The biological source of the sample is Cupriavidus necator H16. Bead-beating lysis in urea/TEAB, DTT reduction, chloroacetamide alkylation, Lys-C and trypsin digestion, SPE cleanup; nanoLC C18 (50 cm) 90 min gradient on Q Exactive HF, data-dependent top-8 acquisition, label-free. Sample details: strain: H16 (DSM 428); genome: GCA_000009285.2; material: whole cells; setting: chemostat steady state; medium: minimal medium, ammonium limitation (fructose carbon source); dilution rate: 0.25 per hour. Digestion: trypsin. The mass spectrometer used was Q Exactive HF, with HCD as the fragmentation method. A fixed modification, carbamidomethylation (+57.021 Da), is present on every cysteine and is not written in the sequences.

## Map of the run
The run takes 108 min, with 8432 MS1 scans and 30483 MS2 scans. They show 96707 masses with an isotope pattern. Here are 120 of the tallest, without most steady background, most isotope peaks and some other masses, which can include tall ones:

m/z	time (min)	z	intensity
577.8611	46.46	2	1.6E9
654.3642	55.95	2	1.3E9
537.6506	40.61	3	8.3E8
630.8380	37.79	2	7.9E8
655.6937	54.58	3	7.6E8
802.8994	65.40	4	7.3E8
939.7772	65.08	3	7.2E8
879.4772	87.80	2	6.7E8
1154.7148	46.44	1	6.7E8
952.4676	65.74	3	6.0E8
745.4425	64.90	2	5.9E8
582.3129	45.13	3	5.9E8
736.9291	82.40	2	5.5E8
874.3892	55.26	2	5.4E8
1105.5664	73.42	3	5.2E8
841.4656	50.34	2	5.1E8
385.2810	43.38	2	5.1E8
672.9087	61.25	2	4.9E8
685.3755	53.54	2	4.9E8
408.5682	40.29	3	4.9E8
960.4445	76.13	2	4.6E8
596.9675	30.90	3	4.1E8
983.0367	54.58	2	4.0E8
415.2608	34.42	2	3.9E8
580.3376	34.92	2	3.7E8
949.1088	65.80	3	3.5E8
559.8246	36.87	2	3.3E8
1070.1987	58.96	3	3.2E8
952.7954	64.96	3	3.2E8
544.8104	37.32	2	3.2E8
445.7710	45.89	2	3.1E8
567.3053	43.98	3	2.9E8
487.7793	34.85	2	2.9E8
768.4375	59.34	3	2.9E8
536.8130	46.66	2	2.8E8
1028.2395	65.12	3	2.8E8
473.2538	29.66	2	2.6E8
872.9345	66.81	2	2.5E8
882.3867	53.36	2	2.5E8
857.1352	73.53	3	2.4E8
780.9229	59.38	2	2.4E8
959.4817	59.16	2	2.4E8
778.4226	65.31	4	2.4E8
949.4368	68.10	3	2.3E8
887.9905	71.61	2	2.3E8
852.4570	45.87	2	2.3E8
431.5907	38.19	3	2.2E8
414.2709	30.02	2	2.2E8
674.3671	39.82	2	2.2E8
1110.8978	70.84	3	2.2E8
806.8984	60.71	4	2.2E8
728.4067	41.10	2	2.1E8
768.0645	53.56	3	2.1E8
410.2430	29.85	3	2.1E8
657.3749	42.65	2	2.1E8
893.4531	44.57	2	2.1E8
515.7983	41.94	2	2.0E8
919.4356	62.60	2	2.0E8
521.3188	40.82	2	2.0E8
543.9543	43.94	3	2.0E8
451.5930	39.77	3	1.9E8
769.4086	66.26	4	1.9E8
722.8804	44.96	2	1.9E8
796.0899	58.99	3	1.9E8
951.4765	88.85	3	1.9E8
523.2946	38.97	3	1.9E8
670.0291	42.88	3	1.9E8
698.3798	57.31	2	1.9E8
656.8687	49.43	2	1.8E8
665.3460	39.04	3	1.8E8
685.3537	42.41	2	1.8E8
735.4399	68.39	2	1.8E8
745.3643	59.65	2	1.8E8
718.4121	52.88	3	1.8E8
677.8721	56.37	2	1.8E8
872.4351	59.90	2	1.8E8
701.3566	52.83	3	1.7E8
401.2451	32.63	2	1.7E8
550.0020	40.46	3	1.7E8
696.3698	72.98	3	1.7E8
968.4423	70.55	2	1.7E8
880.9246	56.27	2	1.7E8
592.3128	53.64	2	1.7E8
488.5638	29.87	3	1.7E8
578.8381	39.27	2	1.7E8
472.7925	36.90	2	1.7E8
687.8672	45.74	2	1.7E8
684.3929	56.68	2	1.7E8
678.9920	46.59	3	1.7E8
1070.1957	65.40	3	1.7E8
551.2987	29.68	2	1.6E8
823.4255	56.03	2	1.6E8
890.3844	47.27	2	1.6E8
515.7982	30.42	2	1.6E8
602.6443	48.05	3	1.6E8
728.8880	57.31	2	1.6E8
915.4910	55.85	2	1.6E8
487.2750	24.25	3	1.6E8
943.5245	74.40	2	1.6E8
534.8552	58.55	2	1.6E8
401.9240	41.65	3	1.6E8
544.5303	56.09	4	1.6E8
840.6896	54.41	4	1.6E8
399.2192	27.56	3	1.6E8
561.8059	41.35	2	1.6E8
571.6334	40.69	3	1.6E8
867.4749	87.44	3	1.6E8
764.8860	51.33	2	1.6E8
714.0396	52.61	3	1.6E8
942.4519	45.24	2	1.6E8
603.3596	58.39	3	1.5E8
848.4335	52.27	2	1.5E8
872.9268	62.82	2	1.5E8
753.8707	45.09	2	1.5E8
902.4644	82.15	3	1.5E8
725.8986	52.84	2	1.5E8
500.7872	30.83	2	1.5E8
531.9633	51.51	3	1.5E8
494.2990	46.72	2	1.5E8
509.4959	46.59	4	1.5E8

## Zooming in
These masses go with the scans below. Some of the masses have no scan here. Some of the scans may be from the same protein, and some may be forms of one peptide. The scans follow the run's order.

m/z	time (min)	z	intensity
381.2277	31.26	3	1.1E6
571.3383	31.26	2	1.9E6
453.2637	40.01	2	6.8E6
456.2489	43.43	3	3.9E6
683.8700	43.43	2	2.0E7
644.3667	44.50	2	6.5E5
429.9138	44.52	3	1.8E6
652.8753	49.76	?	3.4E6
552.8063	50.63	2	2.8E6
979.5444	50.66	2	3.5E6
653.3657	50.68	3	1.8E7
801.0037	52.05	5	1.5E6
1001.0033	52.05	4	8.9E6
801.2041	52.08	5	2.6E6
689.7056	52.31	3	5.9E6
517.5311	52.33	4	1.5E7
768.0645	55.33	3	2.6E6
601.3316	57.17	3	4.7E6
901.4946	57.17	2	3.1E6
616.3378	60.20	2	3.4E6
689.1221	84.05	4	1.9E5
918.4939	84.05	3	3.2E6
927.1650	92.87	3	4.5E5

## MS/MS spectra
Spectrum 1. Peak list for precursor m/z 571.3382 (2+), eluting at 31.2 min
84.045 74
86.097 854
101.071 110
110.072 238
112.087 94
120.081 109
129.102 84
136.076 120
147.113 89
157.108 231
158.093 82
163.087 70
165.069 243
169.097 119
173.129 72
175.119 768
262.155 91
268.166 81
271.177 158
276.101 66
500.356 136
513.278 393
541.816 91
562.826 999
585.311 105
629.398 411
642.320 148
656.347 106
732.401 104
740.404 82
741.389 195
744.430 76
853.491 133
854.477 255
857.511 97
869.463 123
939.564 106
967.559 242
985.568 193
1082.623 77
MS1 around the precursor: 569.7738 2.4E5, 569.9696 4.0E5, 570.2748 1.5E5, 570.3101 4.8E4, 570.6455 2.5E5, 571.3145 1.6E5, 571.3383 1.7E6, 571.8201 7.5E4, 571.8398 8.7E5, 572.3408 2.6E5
Candidate sequences:
  RQLDEVILR (prob. 99%)
Source protein: Glutamate synthase [NADPH] large chain (gltB1, Q0K672)
Interpreted peaks:
E-H2O immonium	84.045
L/I immonium	86.097
Q immonium	101.071
R-NH3 immonium	112.087
y1-H2O	157.108
y1-NH3	158.093
y1	175.119
y2-NH3	271.177
y4	500.356
b4	513.278
parent-NH3^2+	562.826
y5	629.398
b5	642.320
b6	741.389
y6	744.430
b7	854.477
y7	857.511
a8	939.564
b8	967.559
y8	985.568

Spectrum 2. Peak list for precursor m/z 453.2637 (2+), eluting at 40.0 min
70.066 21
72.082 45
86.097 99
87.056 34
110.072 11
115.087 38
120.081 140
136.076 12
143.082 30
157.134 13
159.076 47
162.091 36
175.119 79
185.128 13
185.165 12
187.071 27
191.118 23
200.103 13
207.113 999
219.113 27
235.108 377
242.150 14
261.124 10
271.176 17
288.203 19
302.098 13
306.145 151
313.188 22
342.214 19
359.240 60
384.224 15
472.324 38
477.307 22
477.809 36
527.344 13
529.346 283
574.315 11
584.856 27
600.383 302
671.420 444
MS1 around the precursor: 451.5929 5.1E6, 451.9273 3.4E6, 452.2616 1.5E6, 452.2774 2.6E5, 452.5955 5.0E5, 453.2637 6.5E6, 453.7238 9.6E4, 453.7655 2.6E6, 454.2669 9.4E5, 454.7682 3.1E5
Candidate sequences:
  SFAAGLALR (prob. 99%)
Source protein: Septum site-determining protein MinD (minD, Q0KFI4)
Interpreted peaks:
L/I immonium	86.097
int(AA-CO)	115.087
F immonium	120.081
int(AA)	143.082
int(LA-CO)	157.134
y1	175.119
int(LA)	185.128
int(FA-CO)	191.118
int(AAG)	200.103
a2	207.113
int(FA)	219.113
b2	235.108
int(AGL)	242.150
y2-NH3	271.176
y2	288.203
b3	306.145
int(AAGL)	313.188
y3-NH3	342.214
y3	359.240
y4	472.324
y5	529.346
y6	600.383
y7	671.420

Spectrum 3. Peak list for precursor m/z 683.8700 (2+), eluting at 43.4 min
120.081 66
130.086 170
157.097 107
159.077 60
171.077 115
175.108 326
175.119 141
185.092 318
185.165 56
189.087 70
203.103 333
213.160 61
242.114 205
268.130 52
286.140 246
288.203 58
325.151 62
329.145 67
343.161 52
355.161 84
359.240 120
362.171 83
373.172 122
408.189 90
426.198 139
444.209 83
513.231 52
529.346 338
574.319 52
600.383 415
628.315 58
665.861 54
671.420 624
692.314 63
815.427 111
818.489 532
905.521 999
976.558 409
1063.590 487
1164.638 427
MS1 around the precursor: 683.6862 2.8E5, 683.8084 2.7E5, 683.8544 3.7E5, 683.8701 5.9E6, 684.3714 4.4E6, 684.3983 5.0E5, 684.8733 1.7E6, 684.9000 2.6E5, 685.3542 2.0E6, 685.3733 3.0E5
Relative to scan 2, the neutral mass is about 461.21 Da heavier. The peaks in common include that scan's y1, y2, y3, y5, y6 and y7.
Candidate sequences:
  TTTSASFAAGLALR (prob. 99%)
Source protein: Septum site-determining protein MinD (minD, Q0KFI4)
Interpreted peaks:
F immonium	120.081
int(SA)	159.077
int(TS-H2O)	171.077
a2	175.108
y1	175.119
b2-H2O	185.092
int(TS)	189.087
b2	203.103
b3-H2O	286.140
y2	288.203
y3	359.240
b4-H2O	373.172
b5-H2O	444.209
y5	529.346
y6	600.383
y7	671.420
y8	818.489
y9	905.521
y10	976.558
y11	1063.590
y12	1164.638

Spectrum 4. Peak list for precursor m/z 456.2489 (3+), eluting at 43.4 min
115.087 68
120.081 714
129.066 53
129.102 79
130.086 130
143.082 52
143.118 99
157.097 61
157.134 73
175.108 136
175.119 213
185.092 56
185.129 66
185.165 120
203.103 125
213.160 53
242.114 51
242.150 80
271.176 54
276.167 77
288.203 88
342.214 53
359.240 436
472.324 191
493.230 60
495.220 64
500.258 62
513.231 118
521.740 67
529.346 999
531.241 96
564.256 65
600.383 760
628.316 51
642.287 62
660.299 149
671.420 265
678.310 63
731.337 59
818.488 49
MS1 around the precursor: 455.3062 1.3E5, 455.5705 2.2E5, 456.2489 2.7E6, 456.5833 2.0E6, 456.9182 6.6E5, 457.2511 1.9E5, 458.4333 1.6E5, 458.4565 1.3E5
Same neutral mass as scan 3, in a different charge state and at about the same time. The peaks in common include that scan's b2, y1, y2, y3, y5, y6, y7 and y8.
Candidate sequences:
  TTTSASFAAGLALR (prob. 99%)
Source protein: Septum site-determining protein MinD (minD, Q0KFI4)
Interpreted peaks:
int(AA-CO)	115.087
F immonium	120.081
int(AG)	129.066
int(AA)	143.082
int(LA-CO)	157.134
a2	175.108
y1	175.119
b2-H2O	185.092
int(LA)	185.129
b2	203.103
int(AGL)	242.150
y2-NH3	271.176
y2	288.203
y3-NH3	342.214
y3	359.240
y4	472.324
y5	529.346
b6-H2O	531.241
y6	600.383
y7	671.420
b7-H2O	678.310
y8	818.488

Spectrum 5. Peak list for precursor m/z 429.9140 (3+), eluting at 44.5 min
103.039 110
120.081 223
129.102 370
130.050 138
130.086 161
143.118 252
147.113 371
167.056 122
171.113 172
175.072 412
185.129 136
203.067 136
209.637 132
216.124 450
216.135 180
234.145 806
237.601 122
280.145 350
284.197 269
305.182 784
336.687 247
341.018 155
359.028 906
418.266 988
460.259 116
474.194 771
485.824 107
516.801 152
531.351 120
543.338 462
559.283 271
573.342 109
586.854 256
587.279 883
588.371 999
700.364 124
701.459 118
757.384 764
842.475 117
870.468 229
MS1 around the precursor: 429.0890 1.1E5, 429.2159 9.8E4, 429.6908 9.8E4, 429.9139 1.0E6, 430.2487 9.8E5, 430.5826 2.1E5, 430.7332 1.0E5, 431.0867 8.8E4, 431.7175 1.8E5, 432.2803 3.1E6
Candidate sequences:
  DSDRILGILASK (prob. 99%)
Source protein: Septum site-determining protein MinD (minD, Q0KFI4)
Interpreted peaks:
y1-H2O	129.102
y1-NH3	130.086
int(LG-CO)	143.118
y1	147.113
int(LG)	171.113
a2	175.072
int(LA)	185.129
b2	203.067
y4^2+	209.637
y2-H2O	216.135
y2	234.145
b4^2+	237.601
int(ILG)	284.197
y3	305.182
y4	418.266
b4	474.194
y9^2+	485.824
y5	531.351
y10^2+	543.338
a5	559.283
y11^2+	586.854
b5	587.279
y6	588.371
b6	700.364
y7	701.459
b7	757.384
a8	842.475
b8	870.468

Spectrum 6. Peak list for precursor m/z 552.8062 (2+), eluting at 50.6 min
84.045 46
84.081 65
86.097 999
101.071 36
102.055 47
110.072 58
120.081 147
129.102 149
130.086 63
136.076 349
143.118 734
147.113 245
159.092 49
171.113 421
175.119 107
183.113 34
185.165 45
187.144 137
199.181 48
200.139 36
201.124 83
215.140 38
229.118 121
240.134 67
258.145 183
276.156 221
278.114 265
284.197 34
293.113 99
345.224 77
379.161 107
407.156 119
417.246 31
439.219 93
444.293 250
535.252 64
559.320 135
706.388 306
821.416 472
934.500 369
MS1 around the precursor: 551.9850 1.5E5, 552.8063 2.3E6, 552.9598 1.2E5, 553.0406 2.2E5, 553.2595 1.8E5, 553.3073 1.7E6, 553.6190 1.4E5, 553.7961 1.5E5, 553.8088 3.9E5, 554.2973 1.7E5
Candidate sequences:
  AVIDFDVGLR (prob. 99%)
Source protein: Septum site-determining protein MinD (minD, Q0KFI4)
Interpreted peaks:
L/I immonium	86.097
F immonium	120.081
a2	143.118
b2	171.113
y1	175.119
int(ID-CO)	201.124
int(ID)	229.118
b3	284.197
y3	345.224
y4	444.293
y5	559.320
y6	706.388
y7	821.416
y8	934.500

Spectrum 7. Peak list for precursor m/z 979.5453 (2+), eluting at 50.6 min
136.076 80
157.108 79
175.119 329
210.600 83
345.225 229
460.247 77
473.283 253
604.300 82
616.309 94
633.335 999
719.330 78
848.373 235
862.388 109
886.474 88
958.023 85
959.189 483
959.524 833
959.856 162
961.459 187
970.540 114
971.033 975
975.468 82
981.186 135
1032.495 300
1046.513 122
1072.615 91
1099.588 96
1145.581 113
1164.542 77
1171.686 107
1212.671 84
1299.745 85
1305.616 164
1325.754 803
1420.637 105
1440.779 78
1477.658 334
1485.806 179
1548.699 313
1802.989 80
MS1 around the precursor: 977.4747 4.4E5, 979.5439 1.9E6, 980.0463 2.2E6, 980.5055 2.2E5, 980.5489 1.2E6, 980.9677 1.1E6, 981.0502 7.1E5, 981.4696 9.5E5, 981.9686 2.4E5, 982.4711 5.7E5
Candidate sequences:
  RVVYDLINVVQGEANLR (prob. 99%)
Source protein: Septum site-determining protein MinD (minD, Q0KFI4)
Interpreted peaks:
Y immonium	136.076
y1-H2O	157.108
y1	175.119
y4	473.283
b5-NH3	616.309
b5	633.335
y8	886.474
parent-H2O^2+	970.540
parent-NH3^2+	971.033
b9	1072.615
y10	1099.588
b10	1171.686
y11	1212.671
b11	1299.745
y12	1325.754
y13	1440.779
b13	1485.806

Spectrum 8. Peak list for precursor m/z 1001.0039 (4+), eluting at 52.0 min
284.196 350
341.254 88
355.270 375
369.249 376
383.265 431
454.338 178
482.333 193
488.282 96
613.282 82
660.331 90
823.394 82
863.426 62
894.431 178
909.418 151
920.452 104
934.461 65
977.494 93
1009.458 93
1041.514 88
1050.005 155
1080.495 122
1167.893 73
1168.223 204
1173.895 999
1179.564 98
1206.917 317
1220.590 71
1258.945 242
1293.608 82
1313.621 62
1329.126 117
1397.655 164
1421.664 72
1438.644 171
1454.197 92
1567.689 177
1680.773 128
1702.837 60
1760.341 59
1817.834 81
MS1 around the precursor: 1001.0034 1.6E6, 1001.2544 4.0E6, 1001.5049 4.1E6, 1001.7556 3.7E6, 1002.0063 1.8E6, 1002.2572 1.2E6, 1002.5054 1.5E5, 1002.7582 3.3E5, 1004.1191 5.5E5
Candidate sequences:
  LIGVVPESEAVLHASNQGTPAIHLEGSDVADAYGDVVDR (prob. 99%)
Source protein: Septum site-determining protein MinD (minD, Q0KFI4)
Interpreted peaks:
b3	284.196
a4	355.270
int(IGVV)	369.249
b4	383.265
a5	454.338
b5	482.333
y4	488.282
int(PESEAV)	613.282
y6	660.331
y7	823.394
y8	894.431
y17^2+	909.418
y9	1009.458
y20^2+	1050.005
y10	1080.495
y34^3+	1173.895
y11	1179.564
y35^3+	1206.917
y37^3+	1258.945
y25^2+	1293.608
y26^2+	1329.126
y27^2+	1397.655
y14	1438.644
y28^2+	1454.197
y15	1567.689
y16	1680.773
y34^2+	1760.341
y17	1817.834

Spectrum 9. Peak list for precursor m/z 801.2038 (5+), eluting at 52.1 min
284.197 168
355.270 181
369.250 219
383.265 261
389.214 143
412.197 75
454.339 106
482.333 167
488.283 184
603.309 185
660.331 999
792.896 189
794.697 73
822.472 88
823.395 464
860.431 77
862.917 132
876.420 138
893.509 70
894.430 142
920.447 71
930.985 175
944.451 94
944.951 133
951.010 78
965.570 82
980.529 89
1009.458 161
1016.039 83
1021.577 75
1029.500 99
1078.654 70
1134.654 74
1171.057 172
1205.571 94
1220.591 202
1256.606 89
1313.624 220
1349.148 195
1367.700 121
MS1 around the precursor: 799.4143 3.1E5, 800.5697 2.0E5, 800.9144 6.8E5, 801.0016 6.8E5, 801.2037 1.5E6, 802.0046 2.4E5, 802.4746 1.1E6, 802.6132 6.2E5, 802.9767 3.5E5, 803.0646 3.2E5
Candidate sequences:
  LIGVVPESEAVLHASNQGTPAIHLEGSDVADAYGDVVDR picked at isotope +1 (prob. 90%)
Source protein: Septum site-determining protein MinD (minD, Q0KFI4)
Interpreted peaks:
b3	284.197
a4	355.270
int(IGVV)	369.250
b4	383.265
y3	389.214
y7^2+	412.197
a5	454.339
b5	482.333
y4	488.283
y5	603.309
y6	660.331
y7	823.395
y8-H2O	876.420
y8	894.430
y9	1009.458

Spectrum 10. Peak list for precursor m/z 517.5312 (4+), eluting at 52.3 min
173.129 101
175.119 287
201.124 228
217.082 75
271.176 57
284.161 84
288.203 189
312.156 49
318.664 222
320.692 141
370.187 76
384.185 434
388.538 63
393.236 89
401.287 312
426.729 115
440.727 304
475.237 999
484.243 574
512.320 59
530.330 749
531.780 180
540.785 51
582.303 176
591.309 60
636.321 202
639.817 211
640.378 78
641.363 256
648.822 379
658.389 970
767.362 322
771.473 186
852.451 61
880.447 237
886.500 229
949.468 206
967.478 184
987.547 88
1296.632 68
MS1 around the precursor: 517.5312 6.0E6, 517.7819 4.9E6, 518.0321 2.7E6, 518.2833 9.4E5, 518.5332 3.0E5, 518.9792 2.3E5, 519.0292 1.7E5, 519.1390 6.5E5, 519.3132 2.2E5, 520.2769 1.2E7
Candidate sequences:
  RVHGGEMLSLTDIQEILR (prob. 99%)
Source protein: Septum site-determining protein MinD (minD, Q0KFI4)
Interpreted peaks:
int(LS-CO)	173.129
y1	175.119
int(LS)	201.124
int(TD)	217.082
y2-NH3	271.176
y2	288.203
b6^2+	318.664
y5-H2O^2+	320.692
b7^2+	384.185
b3	393.236
y3	401.287
b8^2+	440.727
b9-H2O^2+	475.237
b9^2+	484.243
y4-H2O	512.320
y4	530.330
b10-H2O^2+	531.780
b10^2+	540.785
b11-H2O^2+	582.303
b11^2+	591.309
b6	636.321
b12-H2O^2+	639.817
y5-H2O	640.378
y5-NH3	641.363
b12^2+	648.822
y5	658.389
b7	767.362
y6	771.473
a8	852.451
b8	880.447
y7	886.500
b9-H2O	949.468
b9	967.478
y8	987.547
b12	1296.632

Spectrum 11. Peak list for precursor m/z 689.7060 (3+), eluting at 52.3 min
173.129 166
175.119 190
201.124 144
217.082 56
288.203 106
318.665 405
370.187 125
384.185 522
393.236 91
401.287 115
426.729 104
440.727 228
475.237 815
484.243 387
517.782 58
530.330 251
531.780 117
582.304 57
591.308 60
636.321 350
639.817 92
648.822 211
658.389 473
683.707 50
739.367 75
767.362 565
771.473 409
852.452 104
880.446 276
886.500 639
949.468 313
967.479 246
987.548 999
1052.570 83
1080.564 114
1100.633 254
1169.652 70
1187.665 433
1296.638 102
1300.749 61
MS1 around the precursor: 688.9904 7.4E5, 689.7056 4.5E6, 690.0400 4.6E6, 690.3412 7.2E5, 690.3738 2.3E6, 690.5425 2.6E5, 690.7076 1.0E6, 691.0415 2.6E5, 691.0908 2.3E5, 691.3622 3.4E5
Same neutral mass as scan 10, in a different charge state and at about the same time. Shared peaks include that scan's y1, y2, y3, y4, y5, y6, y7 and y8.
Candidate sequences:
  RVHGGEMLSLTDIQEILR (prob. 99%)
Source protein: Septum site-determining protein MinD (minD, Q0KFI4)
Interpreted peaks:
int(LS-CO)	173.129
y1	175.119
int(LS)	201.124
int(TD)	217.082
y2	288.203
b6^2+	318.665
b7^2+	384.185
b3	393.236
y3	401.287
b8^2+	440.727
b9-H2O^2+	475.237
b9^2+	484.243
y4	530.330
b10-H2O^2+	531.780
b11-H2O^2+	582.304
b11^2+	591.308
b6	636.321
b12-H2O^2+	639.817
b12^2+	648.822
y5	658.389
parent-H2O^3+	683.707
a7	739.367
b7	767.362
y6	771.473
a8	852.452
b8	880.446
y7	886.500
b9-H2O	949.468
b9	967.479
y8	987.548
a10	1052.570
b10	1080.564
y9	1100.633
y10-H2O	1169.652
y10	1187.665
b12	1296.638
y11	1300.749

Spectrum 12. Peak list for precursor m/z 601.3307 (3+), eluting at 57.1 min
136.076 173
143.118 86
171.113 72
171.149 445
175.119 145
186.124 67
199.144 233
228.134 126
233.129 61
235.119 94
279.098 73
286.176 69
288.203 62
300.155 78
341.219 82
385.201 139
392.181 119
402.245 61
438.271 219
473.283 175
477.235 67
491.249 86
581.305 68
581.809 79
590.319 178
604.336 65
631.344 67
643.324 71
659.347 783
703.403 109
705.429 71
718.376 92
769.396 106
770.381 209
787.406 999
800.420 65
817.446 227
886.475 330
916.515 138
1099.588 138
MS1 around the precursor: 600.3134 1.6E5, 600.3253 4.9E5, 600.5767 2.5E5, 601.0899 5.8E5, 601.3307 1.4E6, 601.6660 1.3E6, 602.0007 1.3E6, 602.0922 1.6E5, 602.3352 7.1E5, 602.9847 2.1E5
Against scan 7, the neutral mass is about 156.11 Da lighter. Recurring here: that scan's y1, y4, y8 and y10. Shifted by that mass: scan 7's b5 to 477.235 (b4 here), b9 to 916.515 (b8 here).
Candidate sequences:
  VVYDLINVVQGEANLR (prob. 99%)
Source protein: Septum site-determining protein MinD (minD, Q0KFI4)
Interpreted peaks:
Y immonium	136.076
a2	171.149
y1	175.119
b2	199.144
int(IN)	228.134
int(YD)	279.098
y2	288.203
int(LIN)	341.219
y7-H2O^2+	385.201
int(YDL)	392.181
y3	402.245
y4	473.283
b4	477.235
int(VYDL)	491.249
b5	590.319
y6	659.347
b6	703.403
y7-H2O	769.396
y7-NH3	770.381
y7	787.406
b7-NH3	800.420
b7	817.446
y8	886.475
b8	916.515
y10	1099.588

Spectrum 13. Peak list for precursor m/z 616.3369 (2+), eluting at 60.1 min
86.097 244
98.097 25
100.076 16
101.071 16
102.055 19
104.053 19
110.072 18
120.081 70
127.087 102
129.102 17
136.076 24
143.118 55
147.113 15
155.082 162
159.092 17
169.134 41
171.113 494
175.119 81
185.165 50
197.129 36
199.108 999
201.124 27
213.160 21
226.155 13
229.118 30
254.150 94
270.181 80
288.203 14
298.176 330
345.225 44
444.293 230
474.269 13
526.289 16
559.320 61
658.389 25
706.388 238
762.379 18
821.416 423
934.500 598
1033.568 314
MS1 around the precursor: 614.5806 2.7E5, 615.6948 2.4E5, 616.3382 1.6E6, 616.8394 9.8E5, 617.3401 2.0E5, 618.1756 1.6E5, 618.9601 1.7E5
Against scan 6, the neutral mass is about 127.06 Da heavier. The peaks in common include that scan's y1, y3, y4, y5, y6, y7 and y8. Shifted by that mass: that scan's b2 to 298.176 (b3 here).
Candidate sequences:
  [Delta:H(2)C(2)]-TAVIDFDVGLR (prob. 75%)
Source protein: Septum site-determining protein MinD (minD, Q0KFI4), if the peptide is right
Interpreted peaks:
L/I immonium	86.097
a1	100.076
F immonium	120.081
a2	171.113
y1	175.119
int(VI-CO)	185.165
b2	199.108
int(ID-CO)	201.124
int(VI)	213.160
int(ID)	229.118
a3	270.181
y2	288.203
b3	298.176
y3	345.225
y4	444.293
b5	526.289
y5	559.320
y6	706.388
y7	821.416
y8	934.500
y9	1033.568

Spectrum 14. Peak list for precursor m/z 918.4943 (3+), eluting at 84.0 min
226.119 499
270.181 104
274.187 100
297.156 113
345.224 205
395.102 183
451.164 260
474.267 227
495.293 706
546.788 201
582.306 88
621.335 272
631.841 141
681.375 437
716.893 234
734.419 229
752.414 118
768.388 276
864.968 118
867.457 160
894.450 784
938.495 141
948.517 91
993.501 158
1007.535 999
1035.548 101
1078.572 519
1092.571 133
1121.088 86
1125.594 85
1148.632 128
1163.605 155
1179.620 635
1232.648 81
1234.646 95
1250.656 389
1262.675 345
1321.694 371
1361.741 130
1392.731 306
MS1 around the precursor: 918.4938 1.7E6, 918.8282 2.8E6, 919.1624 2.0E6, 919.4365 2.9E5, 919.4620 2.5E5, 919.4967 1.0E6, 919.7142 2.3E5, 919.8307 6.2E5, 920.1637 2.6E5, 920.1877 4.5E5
Candidate sequences:
  VGIPQPGGLESLNVAAATAICLFEAVR (prob. 99%)
Source protein: RNA methyltransferase (H16_A2040, Q0KA31)
Interpreted peaks:
int(PQ)	226.119
b3	270.181
y2	274.187
y3	345.224
y4	474.267
b5	495.293
y5	621.335
y6	734.419
y7	894.450
b10	948.517
y8	1007.535
b11	1035.548
y9	1078.572
y22-H2O^2+	1121.088
b12	1148.632
y10	1179.620
y11-H2O	1232.648
y11	1250.656
b13	1262.675
y12	1321.694
b14	1361.741
y13	1392.731

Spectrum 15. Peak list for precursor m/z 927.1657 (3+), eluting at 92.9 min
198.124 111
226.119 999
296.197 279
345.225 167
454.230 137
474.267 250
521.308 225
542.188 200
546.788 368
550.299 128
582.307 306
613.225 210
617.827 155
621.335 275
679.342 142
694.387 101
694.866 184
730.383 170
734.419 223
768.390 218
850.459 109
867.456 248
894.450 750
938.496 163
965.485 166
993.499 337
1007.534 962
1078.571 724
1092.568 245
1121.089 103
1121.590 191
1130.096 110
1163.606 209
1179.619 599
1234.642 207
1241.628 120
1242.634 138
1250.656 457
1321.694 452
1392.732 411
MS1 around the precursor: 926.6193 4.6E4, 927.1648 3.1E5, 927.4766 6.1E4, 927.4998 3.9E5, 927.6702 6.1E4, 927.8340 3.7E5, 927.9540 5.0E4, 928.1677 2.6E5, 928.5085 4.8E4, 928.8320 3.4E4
Compared with scan 14, this peptide measures about 26.01 Da heavier. The peaks in common include scan 14's y6, y7, y8, y9, y10, y11, y12 and y13. Moved by the same mass: that scan's b3 to 296.197, b5 to 521.308.
Candidate sequences:
  [Delta:H(2)C(2)]-VGIPQPGGLESLNVAAATAICLFEAVR (prob. 75%)
Source protein: RNA methyltransferase (H16_A2040, Q0KA31), if the peptide is right
Interpreted peaks:
int(PQ-CO)	198.124
int(PQ)	226.119
b3	296.197
y3	345.225
int(PGGLE)	454.230
y4	474.267
b5	521.308
int(PQPGGL)	550.299
y5	621.335
y6	734.419
y7	894.450
y8	1007.534
y9	1078.571
y22-H2O^2+	1121.089
y22-NH3^2+	1121.590
y22^2+	1130.096
y10	1179.619
y11	1250.656
y12	1321.694
y13	1392.732

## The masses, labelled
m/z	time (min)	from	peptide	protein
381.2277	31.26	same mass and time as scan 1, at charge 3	RQLDEVILR	gltB1
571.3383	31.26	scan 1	RQLDEVILR	gltB1
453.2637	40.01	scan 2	SFAAGLALR	minD
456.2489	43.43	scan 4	TTTSASFAAGLALR	minD
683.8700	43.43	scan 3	TTTSASFAAGLALR	minD
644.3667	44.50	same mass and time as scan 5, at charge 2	DSDRILGILASK	minD
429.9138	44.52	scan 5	DSDRILGILASK	minD
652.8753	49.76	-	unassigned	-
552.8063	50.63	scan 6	AVIDFDVGLR	minD
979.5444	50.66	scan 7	RVVYDLINVVQGEANLR	minD
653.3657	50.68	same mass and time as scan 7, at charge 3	RVVYDLINVVQGEANLR	minD
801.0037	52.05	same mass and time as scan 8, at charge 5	LIGVVPESEAVLHASNQGTPAIHLEGSDVADAYGDVVDR	minD
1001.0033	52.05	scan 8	LIGVVPESEAVLHASNQGTPAIHLEGSDVADAYGDVVDR	minD
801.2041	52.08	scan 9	LIGVVPESEAVLHASNQGTPAIHLEGSDVADAYGDVVDR picked at isotope +1	minD
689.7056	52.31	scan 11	RVHGGEMLSLTDIQEILR	minD
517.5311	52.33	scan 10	RVHGGEMLSLTDIQEILR	minD
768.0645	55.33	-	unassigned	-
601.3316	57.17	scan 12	VVYDLINVVQGEANLR	minD
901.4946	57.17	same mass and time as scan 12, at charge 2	VVYDLINVVQGEANLR	minD
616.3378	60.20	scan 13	[Delta:H(2)C(2)]-TAVIDFDVGLR (uncertain)	minD, if the peptide is right
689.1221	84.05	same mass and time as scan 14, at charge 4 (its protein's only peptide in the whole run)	VGIPQPGGLESLNVAAATAICLFEAVR	RNA methyltransferase (Q0KA31) (rests on one peptide)
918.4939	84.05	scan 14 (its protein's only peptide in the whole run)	VGIPQPGGLESLNVAAATAICLFEAVR	RNA methyltransferase (Q0KA31) (rests on one peptide)
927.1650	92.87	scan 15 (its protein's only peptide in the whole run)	[Delta:H(2)C(2)]-VGIPQPGGLESLNVAAATAICLFEAVR (uncertain)	RNA methyltransferase (Q0KA31), if the peptide is right (rests on one peptide)

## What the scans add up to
- Scans 2, 3, 4, 5, 6, 7, 8, 9, 10, 11 and 12: 8 peptides of Septum site-determining protein MinD (minD, Q0KFI4). These scans cover residues 17-30, 35-44, 55-71, 152-163, 187-204 and 207-245 of its 271 residues. Scan 13 may belong here too.